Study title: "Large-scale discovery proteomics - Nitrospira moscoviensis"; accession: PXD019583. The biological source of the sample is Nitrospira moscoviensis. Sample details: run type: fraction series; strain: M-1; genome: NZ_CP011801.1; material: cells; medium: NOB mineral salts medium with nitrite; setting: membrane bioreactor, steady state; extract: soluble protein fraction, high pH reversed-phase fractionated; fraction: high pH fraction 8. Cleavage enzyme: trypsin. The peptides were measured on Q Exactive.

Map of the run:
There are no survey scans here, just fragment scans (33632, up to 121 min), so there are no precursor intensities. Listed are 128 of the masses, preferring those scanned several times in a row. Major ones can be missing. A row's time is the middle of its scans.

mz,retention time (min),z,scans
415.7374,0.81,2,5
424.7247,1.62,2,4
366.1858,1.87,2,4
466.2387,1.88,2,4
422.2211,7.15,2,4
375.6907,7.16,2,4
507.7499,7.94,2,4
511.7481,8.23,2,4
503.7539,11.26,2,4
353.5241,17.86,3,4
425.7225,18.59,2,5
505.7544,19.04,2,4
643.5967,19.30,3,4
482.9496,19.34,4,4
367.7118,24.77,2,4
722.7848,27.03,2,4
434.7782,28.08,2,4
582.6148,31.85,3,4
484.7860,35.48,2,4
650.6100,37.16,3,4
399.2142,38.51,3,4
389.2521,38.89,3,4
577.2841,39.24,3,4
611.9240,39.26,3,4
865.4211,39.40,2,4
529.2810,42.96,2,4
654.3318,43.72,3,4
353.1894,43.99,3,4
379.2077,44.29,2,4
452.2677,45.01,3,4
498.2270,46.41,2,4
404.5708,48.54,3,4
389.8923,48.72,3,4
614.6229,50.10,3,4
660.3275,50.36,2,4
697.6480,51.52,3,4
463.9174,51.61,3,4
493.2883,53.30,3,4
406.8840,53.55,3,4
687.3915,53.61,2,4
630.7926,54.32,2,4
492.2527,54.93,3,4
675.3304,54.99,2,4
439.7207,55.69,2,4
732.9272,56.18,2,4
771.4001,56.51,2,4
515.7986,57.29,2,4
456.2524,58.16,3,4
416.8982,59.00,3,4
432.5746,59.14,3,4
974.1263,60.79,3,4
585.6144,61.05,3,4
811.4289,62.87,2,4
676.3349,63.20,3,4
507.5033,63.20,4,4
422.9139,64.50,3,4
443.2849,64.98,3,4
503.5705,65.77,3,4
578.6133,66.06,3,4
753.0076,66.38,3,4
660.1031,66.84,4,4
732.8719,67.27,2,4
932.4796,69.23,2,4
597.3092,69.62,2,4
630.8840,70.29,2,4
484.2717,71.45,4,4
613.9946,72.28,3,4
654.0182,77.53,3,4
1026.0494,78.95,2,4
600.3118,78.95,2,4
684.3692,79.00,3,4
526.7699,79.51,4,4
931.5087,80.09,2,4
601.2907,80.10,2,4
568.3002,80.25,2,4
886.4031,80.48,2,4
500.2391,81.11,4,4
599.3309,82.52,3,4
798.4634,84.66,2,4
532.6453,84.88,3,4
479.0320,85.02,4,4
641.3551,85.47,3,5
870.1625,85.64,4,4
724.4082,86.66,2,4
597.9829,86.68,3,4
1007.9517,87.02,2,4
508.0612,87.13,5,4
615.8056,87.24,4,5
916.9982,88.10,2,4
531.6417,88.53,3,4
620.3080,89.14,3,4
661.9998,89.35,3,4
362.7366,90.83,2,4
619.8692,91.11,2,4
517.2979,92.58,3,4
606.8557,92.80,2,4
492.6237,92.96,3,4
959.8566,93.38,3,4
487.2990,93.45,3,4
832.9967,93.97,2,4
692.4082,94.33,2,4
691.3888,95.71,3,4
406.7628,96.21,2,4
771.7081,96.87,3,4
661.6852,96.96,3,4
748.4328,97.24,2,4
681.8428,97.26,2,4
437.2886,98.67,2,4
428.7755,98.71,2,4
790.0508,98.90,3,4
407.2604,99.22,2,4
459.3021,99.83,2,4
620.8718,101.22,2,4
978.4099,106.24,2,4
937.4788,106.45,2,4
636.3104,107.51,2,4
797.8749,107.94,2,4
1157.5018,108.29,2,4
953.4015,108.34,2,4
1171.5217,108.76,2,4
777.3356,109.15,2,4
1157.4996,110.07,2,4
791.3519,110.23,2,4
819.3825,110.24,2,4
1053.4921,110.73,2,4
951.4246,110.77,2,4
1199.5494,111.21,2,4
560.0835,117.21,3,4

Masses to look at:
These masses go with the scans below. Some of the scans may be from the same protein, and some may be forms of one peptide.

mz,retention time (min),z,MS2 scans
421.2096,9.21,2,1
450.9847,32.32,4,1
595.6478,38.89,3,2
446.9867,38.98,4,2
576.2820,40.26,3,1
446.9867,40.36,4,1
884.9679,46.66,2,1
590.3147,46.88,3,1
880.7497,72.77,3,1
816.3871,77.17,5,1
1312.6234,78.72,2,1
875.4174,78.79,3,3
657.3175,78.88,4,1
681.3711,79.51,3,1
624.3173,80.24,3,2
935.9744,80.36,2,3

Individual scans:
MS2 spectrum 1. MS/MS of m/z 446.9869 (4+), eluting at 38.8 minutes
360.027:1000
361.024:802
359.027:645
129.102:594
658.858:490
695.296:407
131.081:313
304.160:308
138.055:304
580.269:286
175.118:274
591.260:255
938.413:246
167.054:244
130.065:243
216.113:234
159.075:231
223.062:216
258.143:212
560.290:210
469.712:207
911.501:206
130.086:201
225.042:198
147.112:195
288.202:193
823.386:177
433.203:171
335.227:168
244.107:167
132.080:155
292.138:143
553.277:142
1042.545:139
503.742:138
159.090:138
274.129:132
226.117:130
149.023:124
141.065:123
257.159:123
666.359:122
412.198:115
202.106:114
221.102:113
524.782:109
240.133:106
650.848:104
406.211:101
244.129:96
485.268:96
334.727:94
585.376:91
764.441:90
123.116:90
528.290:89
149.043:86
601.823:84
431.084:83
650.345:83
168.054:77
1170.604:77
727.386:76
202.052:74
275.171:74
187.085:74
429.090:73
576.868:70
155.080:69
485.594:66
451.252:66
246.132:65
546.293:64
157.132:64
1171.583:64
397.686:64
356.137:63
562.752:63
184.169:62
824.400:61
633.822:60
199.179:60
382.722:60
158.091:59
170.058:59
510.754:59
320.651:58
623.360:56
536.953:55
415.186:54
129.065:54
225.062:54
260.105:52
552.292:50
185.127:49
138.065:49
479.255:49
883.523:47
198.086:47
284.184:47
Labelled peaks:
y1 +K 147.11
y2 +Q 275.17
y3 +M 406.21
y4 +F 553.28
y5 +L 666.36
y11²⁺ 658.86
y12²⁺ +H 727.39
b2 +IA 185.13
b9²⁺ 510.75
b10²⁺ +V 560.29
y1-H2O 129.10
y1-NH3 130.09
y2-H2O 257.16
y2-NH3 258.14
y10-NH3²⁺ 601.82
y11-NH3²⁺ 650.35
a2 157.13
y11-NH3²⁺+i 650.85
Potential peptides:
1. IAM[Oxidation]HPSRPNVLFMQK | 90%
Protein: Exo-alpha-sialidase (NITMOv2_0447, A0A0K2G7E8)
Looks chimeric with: GTGWDKDFEER [z=3] - b2 159.08, y1 175.12, y2 304.16, y3 433.20, y4 580.27, y5 695.30, y6 823.39, y7 938.41

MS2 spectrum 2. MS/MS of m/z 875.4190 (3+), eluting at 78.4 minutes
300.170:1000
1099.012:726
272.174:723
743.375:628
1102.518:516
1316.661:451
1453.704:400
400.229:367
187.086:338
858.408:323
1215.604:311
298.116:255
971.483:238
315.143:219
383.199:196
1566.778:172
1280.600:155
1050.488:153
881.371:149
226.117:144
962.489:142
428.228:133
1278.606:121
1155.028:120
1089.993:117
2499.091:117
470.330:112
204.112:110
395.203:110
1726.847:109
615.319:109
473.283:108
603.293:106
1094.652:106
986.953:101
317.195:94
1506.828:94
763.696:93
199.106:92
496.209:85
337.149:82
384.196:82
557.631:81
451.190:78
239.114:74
Labelled peaks:
y3 +PQR 400.23
y5 +TN 615.32
y6 +Q 743.38
y7 +D 858.41
y8 +L 971.48
y9 +M 1102.52
y10 +I 1215.60
y11 +T 1316.66
y12 +H 1453.70
y13 +L 1566.78
y14 +C[Carbamidomethyl] 1726.85
y19²⁺ 1050.49
y20²⁺ +P 1099.01
b2 +LW 300.17
b3 +Q 428.23
y3-NH3 383.20
y20-H2O²⁺ 1089.99
a2 272.17
int QP 226.12
int HT 239.11
int WQ 315.14
Potential peptides:
1. LWQPGAGGMC[Carbamidomethyl]LHTIMLDQTNPQR | 99%
Protein: Exo-alpha-sialidase (NITMOv2_0447, A0A0K2G7E8)

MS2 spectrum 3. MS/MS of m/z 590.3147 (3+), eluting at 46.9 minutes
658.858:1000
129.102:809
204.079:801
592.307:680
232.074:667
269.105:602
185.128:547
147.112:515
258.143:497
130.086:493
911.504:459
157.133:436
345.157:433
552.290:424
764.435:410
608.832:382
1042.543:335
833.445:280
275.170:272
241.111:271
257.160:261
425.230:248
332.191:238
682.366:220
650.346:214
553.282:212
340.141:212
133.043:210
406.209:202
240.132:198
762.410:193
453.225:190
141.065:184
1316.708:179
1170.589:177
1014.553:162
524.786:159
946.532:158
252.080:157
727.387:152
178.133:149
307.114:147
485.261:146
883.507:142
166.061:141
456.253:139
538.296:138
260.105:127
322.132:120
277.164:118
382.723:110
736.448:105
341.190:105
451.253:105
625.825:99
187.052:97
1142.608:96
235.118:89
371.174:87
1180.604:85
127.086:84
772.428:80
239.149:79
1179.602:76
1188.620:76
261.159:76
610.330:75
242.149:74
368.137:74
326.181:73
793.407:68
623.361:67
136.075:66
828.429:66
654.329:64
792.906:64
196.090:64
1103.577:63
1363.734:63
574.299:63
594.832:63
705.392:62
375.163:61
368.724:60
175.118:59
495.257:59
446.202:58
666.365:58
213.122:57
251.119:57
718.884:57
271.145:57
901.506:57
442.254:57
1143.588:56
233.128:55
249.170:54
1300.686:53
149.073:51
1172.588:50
Compared with scan 1, this peptide measures about 16.00 Da lighter. Shared peaks include that scan's b2, y1, y2, y3, y4, y5, y11²⁺ and y12²⁺. Shifted by that mass, divided by the ion's charge: that scan's b10²⁺ to 552.29.
Labelled peaks:
y1 +K 147.11
y2 +Q 275.17
y3 +M 406.21
y4 +F 553.28
y5 +L 666.37
y10²⁺ 610.33
y11 +P 1316.71
y11²⁺ 658.86
y12²⁺ +H 727.39
y12³⁺ 485.26
y13²⁺ +M 792.91
y14²⁺ +A 828.43
b2 +IA 185.13
b4 +MH 453.23
b7 +PSR 793.41
b10 +PNV 1103.58
b10²⁺ 552.29
b11²⁺ +L 608.83
b12 +F 1363.73
b12²⁺ 682.37
y1-H2O 129.10
y1-NH3 130.09
y2-H2O 257.16
y2-NH3 258.14
y11-NH3²⁺ 650.35
a2 157.13
a4 425.23
int AMH 340.14
int PSR 341.19
Potential peptides:
1. IAMHPSRPNVLFMQK | 99%
Protein: Exo-alpha-sialidase (NITMOv2_0447, A0A0K2G7E8)

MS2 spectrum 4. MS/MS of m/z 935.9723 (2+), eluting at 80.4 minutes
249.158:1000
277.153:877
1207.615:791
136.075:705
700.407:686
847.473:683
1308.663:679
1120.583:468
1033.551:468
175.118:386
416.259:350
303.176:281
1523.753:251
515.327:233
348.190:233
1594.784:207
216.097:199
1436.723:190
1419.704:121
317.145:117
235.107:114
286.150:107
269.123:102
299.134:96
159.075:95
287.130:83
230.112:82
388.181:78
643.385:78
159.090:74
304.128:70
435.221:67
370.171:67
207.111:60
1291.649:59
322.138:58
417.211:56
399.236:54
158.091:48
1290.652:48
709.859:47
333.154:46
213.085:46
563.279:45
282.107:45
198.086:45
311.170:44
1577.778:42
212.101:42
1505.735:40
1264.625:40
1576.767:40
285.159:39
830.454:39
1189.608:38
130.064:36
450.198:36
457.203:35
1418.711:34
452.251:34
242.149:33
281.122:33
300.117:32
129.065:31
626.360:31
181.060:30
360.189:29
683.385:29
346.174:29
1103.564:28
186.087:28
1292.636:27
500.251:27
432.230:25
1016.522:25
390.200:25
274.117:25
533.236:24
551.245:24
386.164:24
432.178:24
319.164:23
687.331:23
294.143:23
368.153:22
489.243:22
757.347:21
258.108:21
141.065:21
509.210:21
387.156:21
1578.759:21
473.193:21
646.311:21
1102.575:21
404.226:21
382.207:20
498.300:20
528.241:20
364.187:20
Labelled peaks:
y1 +R 175.12
y2 +Q 303.18
y3 +I 416.26
y4 +V 515.33
y5 +Q 643.39
y6 +G 700.41
y7 +F 847.47
y8 +W 1033.55
y9 +S 1120.58
y10 +S 1207.62
y11 +T 1308.66
y12 +Q 1436.72
y13 +S 1523.75
y14 +A 1594.78
b2 +LY 277.15
b3 +A 348.19
b4 +S 435.22
b5 +Q 563.28
y1-NH3 158.09
y2-NH3 286.15
y3-NH3 399.24
y4-NH3 498.30
y5-NH3 626.36
y6-NH3 683.39
y7-NH3 830.45
y8-NH3 1016.52
y9-H2O 1102.58
y9-NH3 1103.56
y10-H2O 1189.61
y11-H2O 1290.65
y12-H2O 1418.71
y12-NH3 1419.70
y12-H2O²⁺ 709.86
y13-H2O 1505.74
y14-H2O 1576.77
b4-H2O 417.21
b6-H2O 646.31
a2 249.16
int AS-H2O 141.07
int AS 159.08
int GQ 186.09
int SQ-H2O 198.09
int YA-CO 207.11
int QT-H2O 212.10
int SQ 216.10
int QT 230.11
int YA 235.11
int IQ 242.15
int SW 274.12
int SQT-H2O 299.13
int YAS-H2O 304.13
int SQT 317.15
int YAS 322.14
int FGQ 333.15
int ASQT 388.18
int YASQ 450.20
immonium Y 136.08
immonium W 159.09
y11-H2O+i 1291.65
y14-H2O+i 1577.78
Potential peptides:
1. LYASQTSSWFGQVIQR | 99%
Protein: Exo-alpha-sialidase (NITMOv2_0447, A0A0K2G7E8)

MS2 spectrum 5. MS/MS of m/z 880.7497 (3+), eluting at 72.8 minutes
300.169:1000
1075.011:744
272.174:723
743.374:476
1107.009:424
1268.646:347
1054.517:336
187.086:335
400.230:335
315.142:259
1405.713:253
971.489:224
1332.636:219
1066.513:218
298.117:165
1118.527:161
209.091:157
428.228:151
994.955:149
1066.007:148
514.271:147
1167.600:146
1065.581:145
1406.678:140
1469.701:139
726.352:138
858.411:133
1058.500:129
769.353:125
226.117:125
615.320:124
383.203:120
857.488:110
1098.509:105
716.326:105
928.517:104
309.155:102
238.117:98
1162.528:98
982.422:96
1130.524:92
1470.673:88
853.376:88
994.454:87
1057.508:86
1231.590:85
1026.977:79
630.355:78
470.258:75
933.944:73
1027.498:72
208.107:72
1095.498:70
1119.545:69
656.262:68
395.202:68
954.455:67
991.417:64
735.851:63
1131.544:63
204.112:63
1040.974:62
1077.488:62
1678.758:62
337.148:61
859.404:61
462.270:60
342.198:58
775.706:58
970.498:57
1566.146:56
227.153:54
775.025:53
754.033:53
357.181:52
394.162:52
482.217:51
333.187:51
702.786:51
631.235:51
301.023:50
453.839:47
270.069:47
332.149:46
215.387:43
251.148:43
Compared with scan 2, this peptide measures about 15.99 Da heavier. Shared peaks include that scan's b2, b3, y3, y5, y6, y7 and y8. Shifted by that mass, divided by the ion's charge: that scan's y9 to 1118.53, y10 to 1231.59, y11 to 1332.64, y12 to 1469.70, y19²⁺ to 1058.50.
Labelled peaks:
y3 +PQR 400.23
y4 +N 514.27
y5 +T 615.32
y6 +Q 743.37
y7 +D 858.41
y8 +L 971.49
y9 +M[Oxidation] 1118.53
y10 +I 1231.59
y11 +T 1332.64
y12 +H 1469.70
y17²⁺ 994.45
y19²⁺ +GA 1058.50
y20²⁺ +P 1107.01
b2 +LW 300.17
b3 +Q 428.23
y3-NH3 383.20
y6-NH3 726.35
y8-NH3 954.46
y9-CH4SO 1054.52
y10-CH4SO 1167.60
y11-CH4SO 1268.65
y12-CH4SO 1405.71
y20-CH4SO²⁺ 1075.01
y20-NH3²⁺ 1098.51
y21-NH3²⁺ 1162.53
a2 272.17
int QP 226.12
int LH 251.15
int WQ 315.14
y17²⁺+i 994.96
Potential peptides:
1. LWQPGAGGMC[Carbamidomethyl]LHTIM[Oxidation]LDQTNPQR | 99%
Protein: Exo-alpha-sialidase (NITMOv2_0447, A0A0K2G7E8)
Looks chimeric with: LLDAGLLHANLPTVTGR [z=2] - y3 333.19, b3 342.20, b5 470.26, y6 630.36, y9 928.52, y10 1065.58

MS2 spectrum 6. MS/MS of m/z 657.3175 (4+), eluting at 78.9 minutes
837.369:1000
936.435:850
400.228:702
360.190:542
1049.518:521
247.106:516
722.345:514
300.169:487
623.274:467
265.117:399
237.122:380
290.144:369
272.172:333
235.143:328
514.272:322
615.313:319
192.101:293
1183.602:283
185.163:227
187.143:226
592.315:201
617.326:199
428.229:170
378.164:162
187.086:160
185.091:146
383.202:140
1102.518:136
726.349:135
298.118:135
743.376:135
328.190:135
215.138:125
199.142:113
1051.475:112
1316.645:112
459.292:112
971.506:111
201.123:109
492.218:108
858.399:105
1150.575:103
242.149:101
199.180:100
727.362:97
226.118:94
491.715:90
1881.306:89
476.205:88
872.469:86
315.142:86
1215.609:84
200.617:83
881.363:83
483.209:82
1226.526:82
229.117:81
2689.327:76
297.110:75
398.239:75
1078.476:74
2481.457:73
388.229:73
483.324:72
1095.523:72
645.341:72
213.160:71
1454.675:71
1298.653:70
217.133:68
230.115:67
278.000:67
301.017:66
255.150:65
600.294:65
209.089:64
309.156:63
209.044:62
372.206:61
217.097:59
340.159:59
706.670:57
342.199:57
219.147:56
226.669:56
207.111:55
Labelled peaks:
y3 +PQR 400.23
y3²⁺ 200.62
y4 +N 514.27
y5 +T 615.31
y6 +Q 743.38
y7 +D 858.40
y8 +L 971.51
y9 +M 1102.52
y10 +I 1215.61
y11 +T 1316.65
y12²⁺ +H 727.36
b2 +LW 300.17
b3 +Q 428.23
y3-NH3 383.20
y6-NH3 726.35
y11-H2O 1298.65
a2 272.17
int PGA 226.12
int NPQ 340.16
Potential peptides:
1. LWQPGAGGMC[Carbamidomethyl]LHTIMLDQTNPQR with an M+2 precursor | 99%
Protein: Exo-alpha-sialidase (NITMOv2_0447, A0A0K2G7E8)

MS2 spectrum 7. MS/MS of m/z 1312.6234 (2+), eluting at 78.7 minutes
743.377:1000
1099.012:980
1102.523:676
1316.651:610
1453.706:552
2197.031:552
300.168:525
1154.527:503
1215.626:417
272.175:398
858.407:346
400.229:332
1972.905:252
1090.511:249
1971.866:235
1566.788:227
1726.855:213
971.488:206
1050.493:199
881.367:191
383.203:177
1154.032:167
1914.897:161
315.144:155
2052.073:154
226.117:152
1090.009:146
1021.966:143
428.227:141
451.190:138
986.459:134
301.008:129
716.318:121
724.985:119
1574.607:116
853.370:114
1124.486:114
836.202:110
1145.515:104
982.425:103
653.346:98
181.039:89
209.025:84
Same neutral mass as scan 2, at another charge and at about the same time. Recurring here: that scan's y9, y10, y11, y12, y13, y14, y19²⁺ and y20²⁺.
Labelled peaks:
y3 +PQR 400.23
y6 +QTN 743.38
y7 +D 858.41
y8 +L 971.49
y9 +M 1102.52
y10 +I 1215.63
y11 +T 1316.65
y12 +H 1453.71
y13 +L 1566.79
y14 +C[Carbamidomethyl] 1726.86
y16 +GM 1914.90
y17²⁺ +G 986.46
y18²⁺ +A 1021.97
y19²⁺ +G 1050.49
y20 +P 2197.03
y20²⁺ 1099.01
b2 +LW 300.17
b3 +Q 428.23
b6 +PGA 653.35
y3-NH3 383.20
y20-H2O²⁺ 1090.01
y20-NH3²⁺ 1090.51
y21-H2O²⁺ 1154.03
b11-NH3 1154.53
a2 272.18
int QP 226.12
int WQ 315.14
Potential peptides:
1. LWQPGAGGMC[Carbamidomethyl]LHTIMLDQTNPQR | 99%
Protein: Exo-alpha-sialidase (NITMOv2_0447, A0A0K2G7E8)

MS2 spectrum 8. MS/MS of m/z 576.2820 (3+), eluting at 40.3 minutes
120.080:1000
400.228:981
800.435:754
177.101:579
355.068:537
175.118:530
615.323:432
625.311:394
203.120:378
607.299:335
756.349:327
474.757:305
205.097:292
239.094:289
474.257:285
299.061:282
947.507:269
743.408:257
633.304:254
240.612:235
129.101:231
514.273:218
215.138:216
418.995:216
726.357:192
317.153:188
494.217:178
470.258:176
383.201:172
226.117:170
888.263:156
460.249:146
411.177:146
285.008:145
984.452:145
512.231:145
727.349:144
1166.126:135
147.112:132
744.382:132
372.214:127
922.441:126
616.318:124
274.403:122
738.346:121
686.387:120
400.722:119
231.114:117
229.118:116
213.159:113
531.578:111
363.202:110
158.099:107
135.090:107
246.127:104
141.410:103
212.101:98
Compared with scan 5, this peptide measures about 913.40 Da lighter. Shared peaks include that scan's y3, y4 and y5.
Labelled peaks:
y1 +R 175.12
y3 +PQ 400.23
y4 +N 514.27
y5 +T 615.32
b3 +C[Carbamidomethyl]LH 411.18
b4 +T 512.23
b5 +I 625.31
b6 +M 756.35
b8 +LD 984.45
b10²⁺ +QT 607.30
y3-NH3 383.20
y6-NH3 726.36
b4-H2O 494.22
b6-H2O 738.35
a2 246.13
Potential peptides:
1. C[Carbamidomethyl]LHTIMLDQTNPQR | 99%
Protein: Exo-alpha-sialidase (NITMOv2_0447, A0A0K2G7E8)

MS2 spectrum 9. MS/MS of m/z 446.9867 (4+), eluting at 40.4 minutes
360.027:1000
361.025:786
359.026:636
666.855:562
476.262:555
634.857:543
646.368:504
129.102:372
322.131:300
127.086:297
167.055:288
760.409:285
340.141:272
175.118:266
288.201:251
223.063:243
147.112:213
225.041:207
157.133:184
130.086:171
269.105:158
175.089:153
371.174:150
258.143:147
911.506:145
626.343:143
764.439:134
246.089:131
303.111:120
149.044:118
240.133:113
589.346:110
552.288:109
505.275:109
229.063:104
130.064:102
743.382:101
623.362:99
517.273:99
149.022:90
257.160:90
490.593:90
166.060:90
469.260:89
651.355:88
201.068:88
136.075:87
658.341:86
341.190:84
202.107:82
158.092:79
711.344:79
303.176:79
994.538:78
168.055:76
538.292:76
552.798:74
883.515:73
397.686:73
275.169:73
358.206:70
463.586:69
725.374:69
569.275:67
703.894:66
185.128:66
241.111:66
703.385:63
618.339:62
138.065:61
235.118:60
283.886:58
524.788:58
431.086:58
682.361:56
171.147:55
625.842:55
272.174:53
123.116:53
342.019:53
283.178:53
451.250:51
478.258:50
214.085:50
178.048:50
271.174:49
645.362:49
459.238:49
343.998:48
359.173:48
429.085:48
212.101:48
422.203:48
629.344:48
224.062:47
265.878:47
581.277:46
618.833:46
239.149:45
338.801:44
The same precursor as scan 1, but 2 min later. A modification may sit on another residue here, which would move the fragments between the two sites. The peaks in common include that scan's b2, y1 and y2.
Labelled peaks:
y1 +K 147.11
y2 +Q 275.17
y3 +M[Oxidation] 422.20
y4 +F 569.28
y5 +L 682.36
y10²⁺ 618.34
y11²⁺ +P 666.86
y12³⁺ +H 490.59
b2 +IA 185.13
b10²⁺ 552.29
y1-H2O 129.10
y1-NH3 130.09
y2-H2O 257.16
y2-NH3 258.14
y3-CH4SO 358.21
y4-CH4SO 505.28
y11-CH4SO²⁺ 634.86
y11-NH3²⁺ 658.34
a2 157.13
Potential peptides:
1. IAMHPSRPNVLFM[Oxidation]QK | 90%
Protein: Exo-alpha-sialidase (NITMOv2_0447, A0A0K2G7E8)

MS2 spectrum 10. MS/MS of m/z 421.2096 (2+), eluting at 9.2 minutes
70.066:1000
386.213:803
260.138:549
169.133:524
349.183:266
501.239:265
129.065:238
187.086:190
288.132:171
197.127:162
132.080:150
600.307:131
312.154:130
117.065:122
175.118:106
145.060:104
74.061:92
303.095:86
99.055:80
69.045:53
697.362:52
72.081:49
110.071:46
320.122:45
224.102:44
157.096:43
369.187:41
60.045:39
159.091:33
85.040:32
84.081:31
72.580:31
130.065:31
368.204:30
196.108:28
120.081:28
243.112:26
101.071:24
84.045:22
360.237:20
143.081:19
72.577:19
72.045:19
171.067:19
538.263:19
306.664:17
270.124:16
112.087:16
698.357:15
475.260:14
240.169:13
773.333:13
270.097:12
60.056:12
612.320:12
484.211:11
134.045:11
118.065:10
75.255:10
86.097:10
Labelled peaks:
y1 +R 175.12
y3 +PN 386.21
y4 +D 501.24
y5 +V 600.31
y6 +P 697.36
y6²⁺ 349.18
b2 +GS 145.06
y3-H2O 368.20
y3-NH3 369.19
y4-NH3 484.21
b3-H2O 224.10
a2 117.07
int PV-CO 169.13
int PV 197.13
int PVD 312.15
immonium S 60.05
immonium P 70.07
immonium V 72.08
immonium R-NH3 112.09
Potential peptides:
1. GSPVDPNR | 99%
Protein: Exo-alpha-sialidase (NITMOv2_0447, A0A0K2G7E8)

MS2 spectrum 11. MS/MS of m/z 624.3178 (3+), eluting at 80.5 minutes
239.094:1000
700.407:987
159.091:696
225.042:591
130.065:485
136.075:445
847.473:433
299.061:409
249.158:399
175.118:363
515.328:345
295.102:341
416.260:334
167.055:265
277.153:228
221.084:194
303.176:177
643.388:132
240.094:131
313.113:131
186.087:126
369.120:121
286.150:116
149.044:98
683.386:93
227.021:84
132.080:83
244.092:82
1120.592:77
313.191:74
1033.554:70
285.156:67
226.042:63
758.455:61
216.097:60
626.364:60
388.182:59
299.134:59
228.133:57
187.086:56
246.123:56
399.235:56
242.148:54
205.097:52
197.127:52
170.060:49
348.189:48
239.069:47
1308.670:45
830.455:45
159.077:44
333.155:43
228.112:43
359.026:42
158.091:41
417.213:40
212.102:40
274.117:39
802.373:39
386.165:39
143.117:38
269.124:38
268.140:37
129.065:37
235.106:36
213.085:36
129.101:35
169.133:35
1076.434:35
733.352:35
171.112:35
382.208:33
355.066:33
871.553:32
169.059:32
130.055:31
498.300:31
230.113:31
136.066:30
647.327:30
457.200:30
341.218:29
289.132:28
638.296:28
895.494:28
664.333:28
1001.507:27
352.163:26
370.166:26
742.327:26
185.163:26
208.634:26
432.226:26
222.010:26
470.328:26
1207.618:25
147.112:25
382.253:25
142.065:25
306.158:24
The same neutral mass as scan 4, at another charge and at about the same time. Recurring here: that scan's y4, y5, y6, y7, y8, y9, y10 and y11.
Labelled peaks:
y1 +R 175.12
y2 +Q 303.18
y3 +I 416.26
y3²⁺ 208.63
y4 +V 515.33
y5 +Q 643.39
y6 +G 700.41
y7 +F 847.47
y8 +W 1033.55
y9 +S 1120.59
y10 +S 1207.62
y11 +T 1308.67
b2 +LY 277.15
b3 +A 348.19
b6 +SQT 664.33
y1-NH3 158.09
y2-NH3 286.15
y3-NH3 399.24
y4-NH3 498.30
y5-NH3 626.36
y6-NH3 683.39
y7-NH3 830.46
b4-H2O 417.21
b7-H2O 733.35
a2 249.16
int AS 159.08
int GQ 186.09
int FG 205.10
int QT-H2O 212.10
int SQ 216.10
int QV 228.13
int QT 230.11
int YA 235.11
int IQ 242.15
int SW-CO 246.12
int SW 274.12
int GQV 285.16
int FGQ 333.16
int QVI 341.22
int ASQT 388.18
immonium Y 136.08
immonium W 159.09
Potential peptides:
1. LYASQTSSWFGQVIQR | 99%
Protein: Exo-alpha-sialidase (NITMOv2_0447, A0A0K2G7E8)

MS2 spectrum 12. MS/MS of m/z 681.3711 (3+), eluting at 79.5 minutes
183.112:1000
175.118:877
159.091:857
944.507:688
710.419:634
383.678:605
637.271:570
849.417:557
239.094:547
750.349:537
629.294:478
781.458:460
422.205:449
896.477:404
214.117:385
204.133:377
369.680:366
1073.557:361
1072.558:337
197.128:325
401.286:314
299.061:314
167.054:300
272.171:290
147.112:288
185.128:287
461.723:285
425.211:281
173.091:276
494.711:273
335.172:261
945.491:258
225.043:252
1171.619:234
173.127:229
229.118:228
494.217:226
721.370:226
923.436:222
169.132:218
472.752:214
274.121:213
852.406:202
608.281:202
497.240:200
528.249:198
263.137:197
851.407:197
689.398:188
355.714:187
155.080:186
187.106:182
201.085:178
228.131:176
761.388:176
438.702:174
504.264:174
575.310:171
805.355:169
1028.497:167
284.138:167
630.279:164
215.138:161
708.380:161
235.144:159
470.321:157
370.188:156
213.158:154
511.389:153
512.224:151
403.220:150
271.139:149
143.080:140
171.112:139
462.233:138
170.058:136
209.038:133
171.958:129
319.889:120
Labelled peaks:
y1 +R 175.12
y3 +IL 401.29
y6 +PPD 710.42
y6²⁺ 355.71
y7 +A 781.46
y8 +D 896.48
b6 637.27
b7 +I 750.35
b8 +V 849.42
b8²⁺ 425.21
b9-H2O 944.51
b9-NH3 945.49
b9-H2O²⁺ 472.75
Potential peptides:
1. HQEGNAIVLAIDAPPDILR | 90%
Protein: Riboflavin synthase (ribE, A0A0K2GFF9)
Looks chimeric with: EAYKHFDNLAMLWSMGK [z=3] - y1 147.11, b2 201.09, y2 204.13, y3 335.17, y4 422.21, y5 608.28, y6 721.37, y7 852.41

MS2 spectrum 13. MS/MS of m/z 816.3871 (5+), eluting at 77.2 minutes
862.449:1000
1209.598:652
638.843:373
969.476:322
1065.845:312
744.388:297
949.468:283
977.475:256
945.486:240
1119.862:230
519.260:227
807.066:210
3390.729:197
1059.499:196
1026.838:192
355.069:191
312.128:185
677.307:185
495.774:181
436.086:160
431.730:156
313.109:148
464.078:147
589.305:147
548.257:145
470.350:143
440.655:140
Labelled peaks:
y6 862.45
y6²⁺ 431.73
y7²⁺ +K 495.77
y10²⁺ +GTQ 638.84
y19²⁺ 1209.60
y26³⁺ 1026.84
b4-H2O 312.13
b4-NH3 313.11
Potential peptides:
1. GASNMFLYDSSAETGKPLTTHQWYDGTQKPWEFKR with an M+1 precursor | 60%
2. other | 40%
Protein: Exo-alpha-sialidase (NITMOv2_0447, A0A0K2G7E8), if the peptide is right

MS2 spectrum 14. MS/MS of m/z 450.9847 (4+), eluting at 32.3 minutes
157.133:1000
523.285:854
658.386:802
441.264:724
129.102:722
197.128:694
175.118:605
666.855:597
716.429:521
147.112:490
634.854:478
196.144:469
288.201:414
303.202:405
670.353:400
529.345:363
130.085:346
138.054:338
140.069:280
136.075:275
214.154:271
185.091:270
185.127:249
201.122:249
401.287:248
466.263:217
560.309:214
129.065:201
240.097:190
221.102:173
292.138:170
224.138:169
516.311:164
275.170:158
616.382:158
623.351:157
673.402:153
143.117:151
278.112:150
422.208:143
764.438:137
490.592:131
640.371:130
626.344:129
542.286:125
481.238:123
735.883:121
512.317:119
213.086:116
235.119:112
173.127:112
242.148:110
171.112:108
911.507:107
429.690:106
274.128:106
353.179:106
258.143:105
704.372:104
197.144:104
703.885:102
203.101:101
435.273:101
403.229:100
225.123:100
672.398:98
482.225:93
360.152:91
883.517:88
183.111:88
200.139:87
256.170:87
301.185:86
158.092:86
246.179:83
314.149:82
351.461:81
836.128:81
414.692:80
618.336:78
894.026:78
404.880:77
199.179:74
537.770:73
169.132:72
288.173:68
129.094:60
Compared with scan 1, this peptide measures about 15.99 Da heavier. The peaks in common include that scan's b2, y1 and y2. Moved by the same mass, divided by the ion's charge: scan 1's y3 to 422.21, y11²⁺ to 666.86.
Labelled peaks:
y1 +K 147.11
y2 +Q 275.17
y3 +M[Oxidation] 422.21
y10²⁺ 618.34
y11²⁺ +P 666.86
y12³⁺ +H 490.59
b2 +IA 185.13
b4²⁺ +M[Oxidation]H 235.12
y1-H2O 129.10
y1-NH3 130.09
y2-NH3 258.14
y11-CH4SO²⁺ 634.85
b3-H2O 314.15
a2 157.13
Potential peptides:
1. IAM[Oxidation]HPSRPNVLFM[Oxidation]QK | 99%
Protein: Exo-alpha-sialidase (NITMOv2_0447, A0A0K2G7E8)

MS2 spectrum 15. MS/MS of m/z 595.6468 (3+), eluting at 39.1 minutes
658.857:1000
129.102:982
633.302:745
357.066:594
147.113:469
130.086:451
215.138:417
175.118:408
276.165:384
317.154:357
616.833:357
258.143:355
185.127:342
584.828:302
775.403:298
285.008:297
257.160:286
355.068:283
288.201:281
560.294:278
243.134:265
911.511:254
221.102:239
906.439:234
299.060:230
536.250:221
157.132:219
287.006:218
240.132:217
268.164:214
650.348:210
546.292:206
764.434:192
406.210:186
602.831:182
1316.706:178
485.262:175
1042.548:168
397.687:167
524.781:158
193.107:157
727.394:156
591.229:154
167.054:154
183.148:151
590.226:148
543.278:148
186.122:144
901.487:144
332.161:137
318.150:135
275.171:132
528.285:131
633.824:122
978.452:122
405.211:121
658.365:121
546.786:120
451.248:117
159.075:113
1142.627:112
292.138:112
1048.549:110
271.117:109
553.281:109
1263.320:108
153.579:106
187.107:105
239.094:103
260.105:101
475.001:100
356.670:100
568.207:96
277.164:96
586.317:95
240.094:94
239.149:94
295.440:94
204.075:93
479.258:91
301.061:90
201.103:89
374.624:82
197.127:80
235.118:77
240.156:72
The same neutral mass as scan 1, at another charge and at about the same time. Recurring here: scan 1's b2, b10²⁺, y1, y2, y3, y4, y11²⁺ and y12²⁺.
Labelled peaks:
y1 +K 147.11
y2 +Q 275.17
y3 +M 406.21
y4 +F 553.28
y11 1316.71
y11²⁺ 658.86
y12²⁺ +H 727.39
y12³⁺ 485.26
b2 +IA 185.13
b3 +M[Oxidation] 332.16
b4²⁺ +H 235.12
b7²⁺ +PSR 405.21
b10²⁺ +PNV 560.29
b11²⁺ +L 616.83
y1-H2O 129.10
y1-NH3 130.09
y2-H2O 257.16
y2-NH3 258.14
y4-NH3 536.25
y11-NH3²⁺ 650.35
b3-CH4SO 268.16
b6-H2O²⁺ 318.15
a2 157.13
Potential peptides:
1. IAM[Oxidation]HPSRPNVLFMQK | 99%
Protein: Exo-alpha-sialidase (NITMOv2_0447, A0A0K2G7E8)

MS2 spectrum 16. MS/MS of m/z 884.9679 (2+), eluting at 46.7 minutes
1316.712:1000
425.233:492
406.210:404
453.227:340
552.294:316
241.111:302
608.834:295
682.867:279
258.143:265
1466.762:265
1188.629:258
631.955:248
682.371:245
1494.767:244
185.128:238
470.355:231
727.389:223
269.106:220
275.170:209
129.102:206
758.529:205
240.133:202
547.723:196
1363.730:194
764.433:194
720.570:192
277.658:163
Same neutral mass as scan 3, in a different charge state and at about the same time. Shared peaks include that scan's b10²⁺, b11²⁺, b12, b12²⁺, y2, y3, y11 and y12²⁺.
Labelled peaks:
y2 +QK 275.17
y3 +M 406.21
y11 1316.71
y12²⁺ +H 727.39
b2 +IA 185.13
b4 +MH 453.23
b10²⁺ 552.29
b11²⁺ +L 608.83
b12 +F 1363.73
b12²⁺ 682.37
b13 +M 1494.77
y1-H2O 129.10
y2-NH3 258.14
a4 425.23
int MH-CO 241.11
int MH 269.11
b12²⁺+i 682.87
Potential peptides:
1. IAMHPSRPNVLFMQK | 99%
Protein: Exo-alpha-sialidase (NITMOv2_0447, A0A0K2G7E8)

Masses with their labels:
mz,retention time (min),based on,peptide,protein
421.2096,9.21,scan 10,GSPVDPNR,Exo-alpha-sialidase (A0A0K2G7E8)
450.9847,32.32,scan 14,IAM[Oxidation]HPSRPNVLFM[Oxidation]QK,Exo-alpha-sialidase (A0A0K2G7E8)
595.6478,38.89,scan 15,IAM[Oxidation]HPSRPNVLFMQK,Exo-alpha-sialidase (A0A0K2G7E8)
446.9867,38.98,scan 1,IAM[Oxidation]HPSRPNVLFMQK,Exo-alpha-sialidase (A0A0K2G7E8)
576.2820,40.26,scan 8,C[Carbamidomethyl]LHTIMLDQTNPQR,Exo-alpha-sialidase (A0A0K2G7E8)
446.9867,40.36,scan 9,IAMHPSRPNVLFM[Oxidation]QK,Exo-alpha-sialidase (A0A0K2G7E8)
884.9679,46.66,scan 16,IAMHPSRPNVLFMQK,Exo-alpha-sialidase (A0A0K2G7E8)
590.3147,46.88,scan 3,IAMHPSRPNVLFMQK,Exo-alpha-sialidase (A0A0K2G7E8)
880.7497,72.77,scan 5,LWQPGAGGMC[Carbamidomethyl]LHTIM[Oxidation]LDQTNPQR,Exo-alpha-sialidase (A0A0K2G7E8)
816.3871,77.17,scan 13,GASNMFLYDSSAETGKPLTTHQWYDGTQKPWEFKR with an M+1 precursor (uncertain),"Exo-alpha-sialidase (A0A0K2G7E8), if the peptide is right"
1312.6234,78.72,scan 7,LWQPGAGGMC[Carbamidomethyl]LHTIMLDQTNPQR,Exo-alpha-sialidase (A0A0K2G7E8)
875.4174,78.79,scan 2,LWQPGAGGMC[Carbamidomethyl]LHTIMLDQTNPQR,Exo-alpha-sialidase (A0A0K2G7E8)
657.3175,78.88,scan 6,LWQPGAGGMC[Carbamidomethyl]LHTIMLDQTNPQR with an M+2 precursor,Exo-alpha-sialidase (A0A0K2G7E8)
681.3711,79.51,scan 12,HQEGNAIVLAIDAPPDILR,ribE
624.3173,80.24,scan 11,LYASQTSSWFGQVIQR,Exo-alpha-sialidase (A0A0K2G7E8)
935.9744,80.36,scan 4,LYASQTSSWFGQVIQR,Exo-alpha-sialidase (A0A0K2G7E8)

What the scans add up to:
- Scans 1, 2, 3, 4, 5, 6, 7, 8, 9, 10, 11, 14, 15 and 16: 5 peptides of Exo-alpha-sialidase (NITMOv2_0447, A0A0K2G7E8). These scans cover residues 43-66, 173-195 and 242-256 of its 393 residues. Scan 13 may belong here too.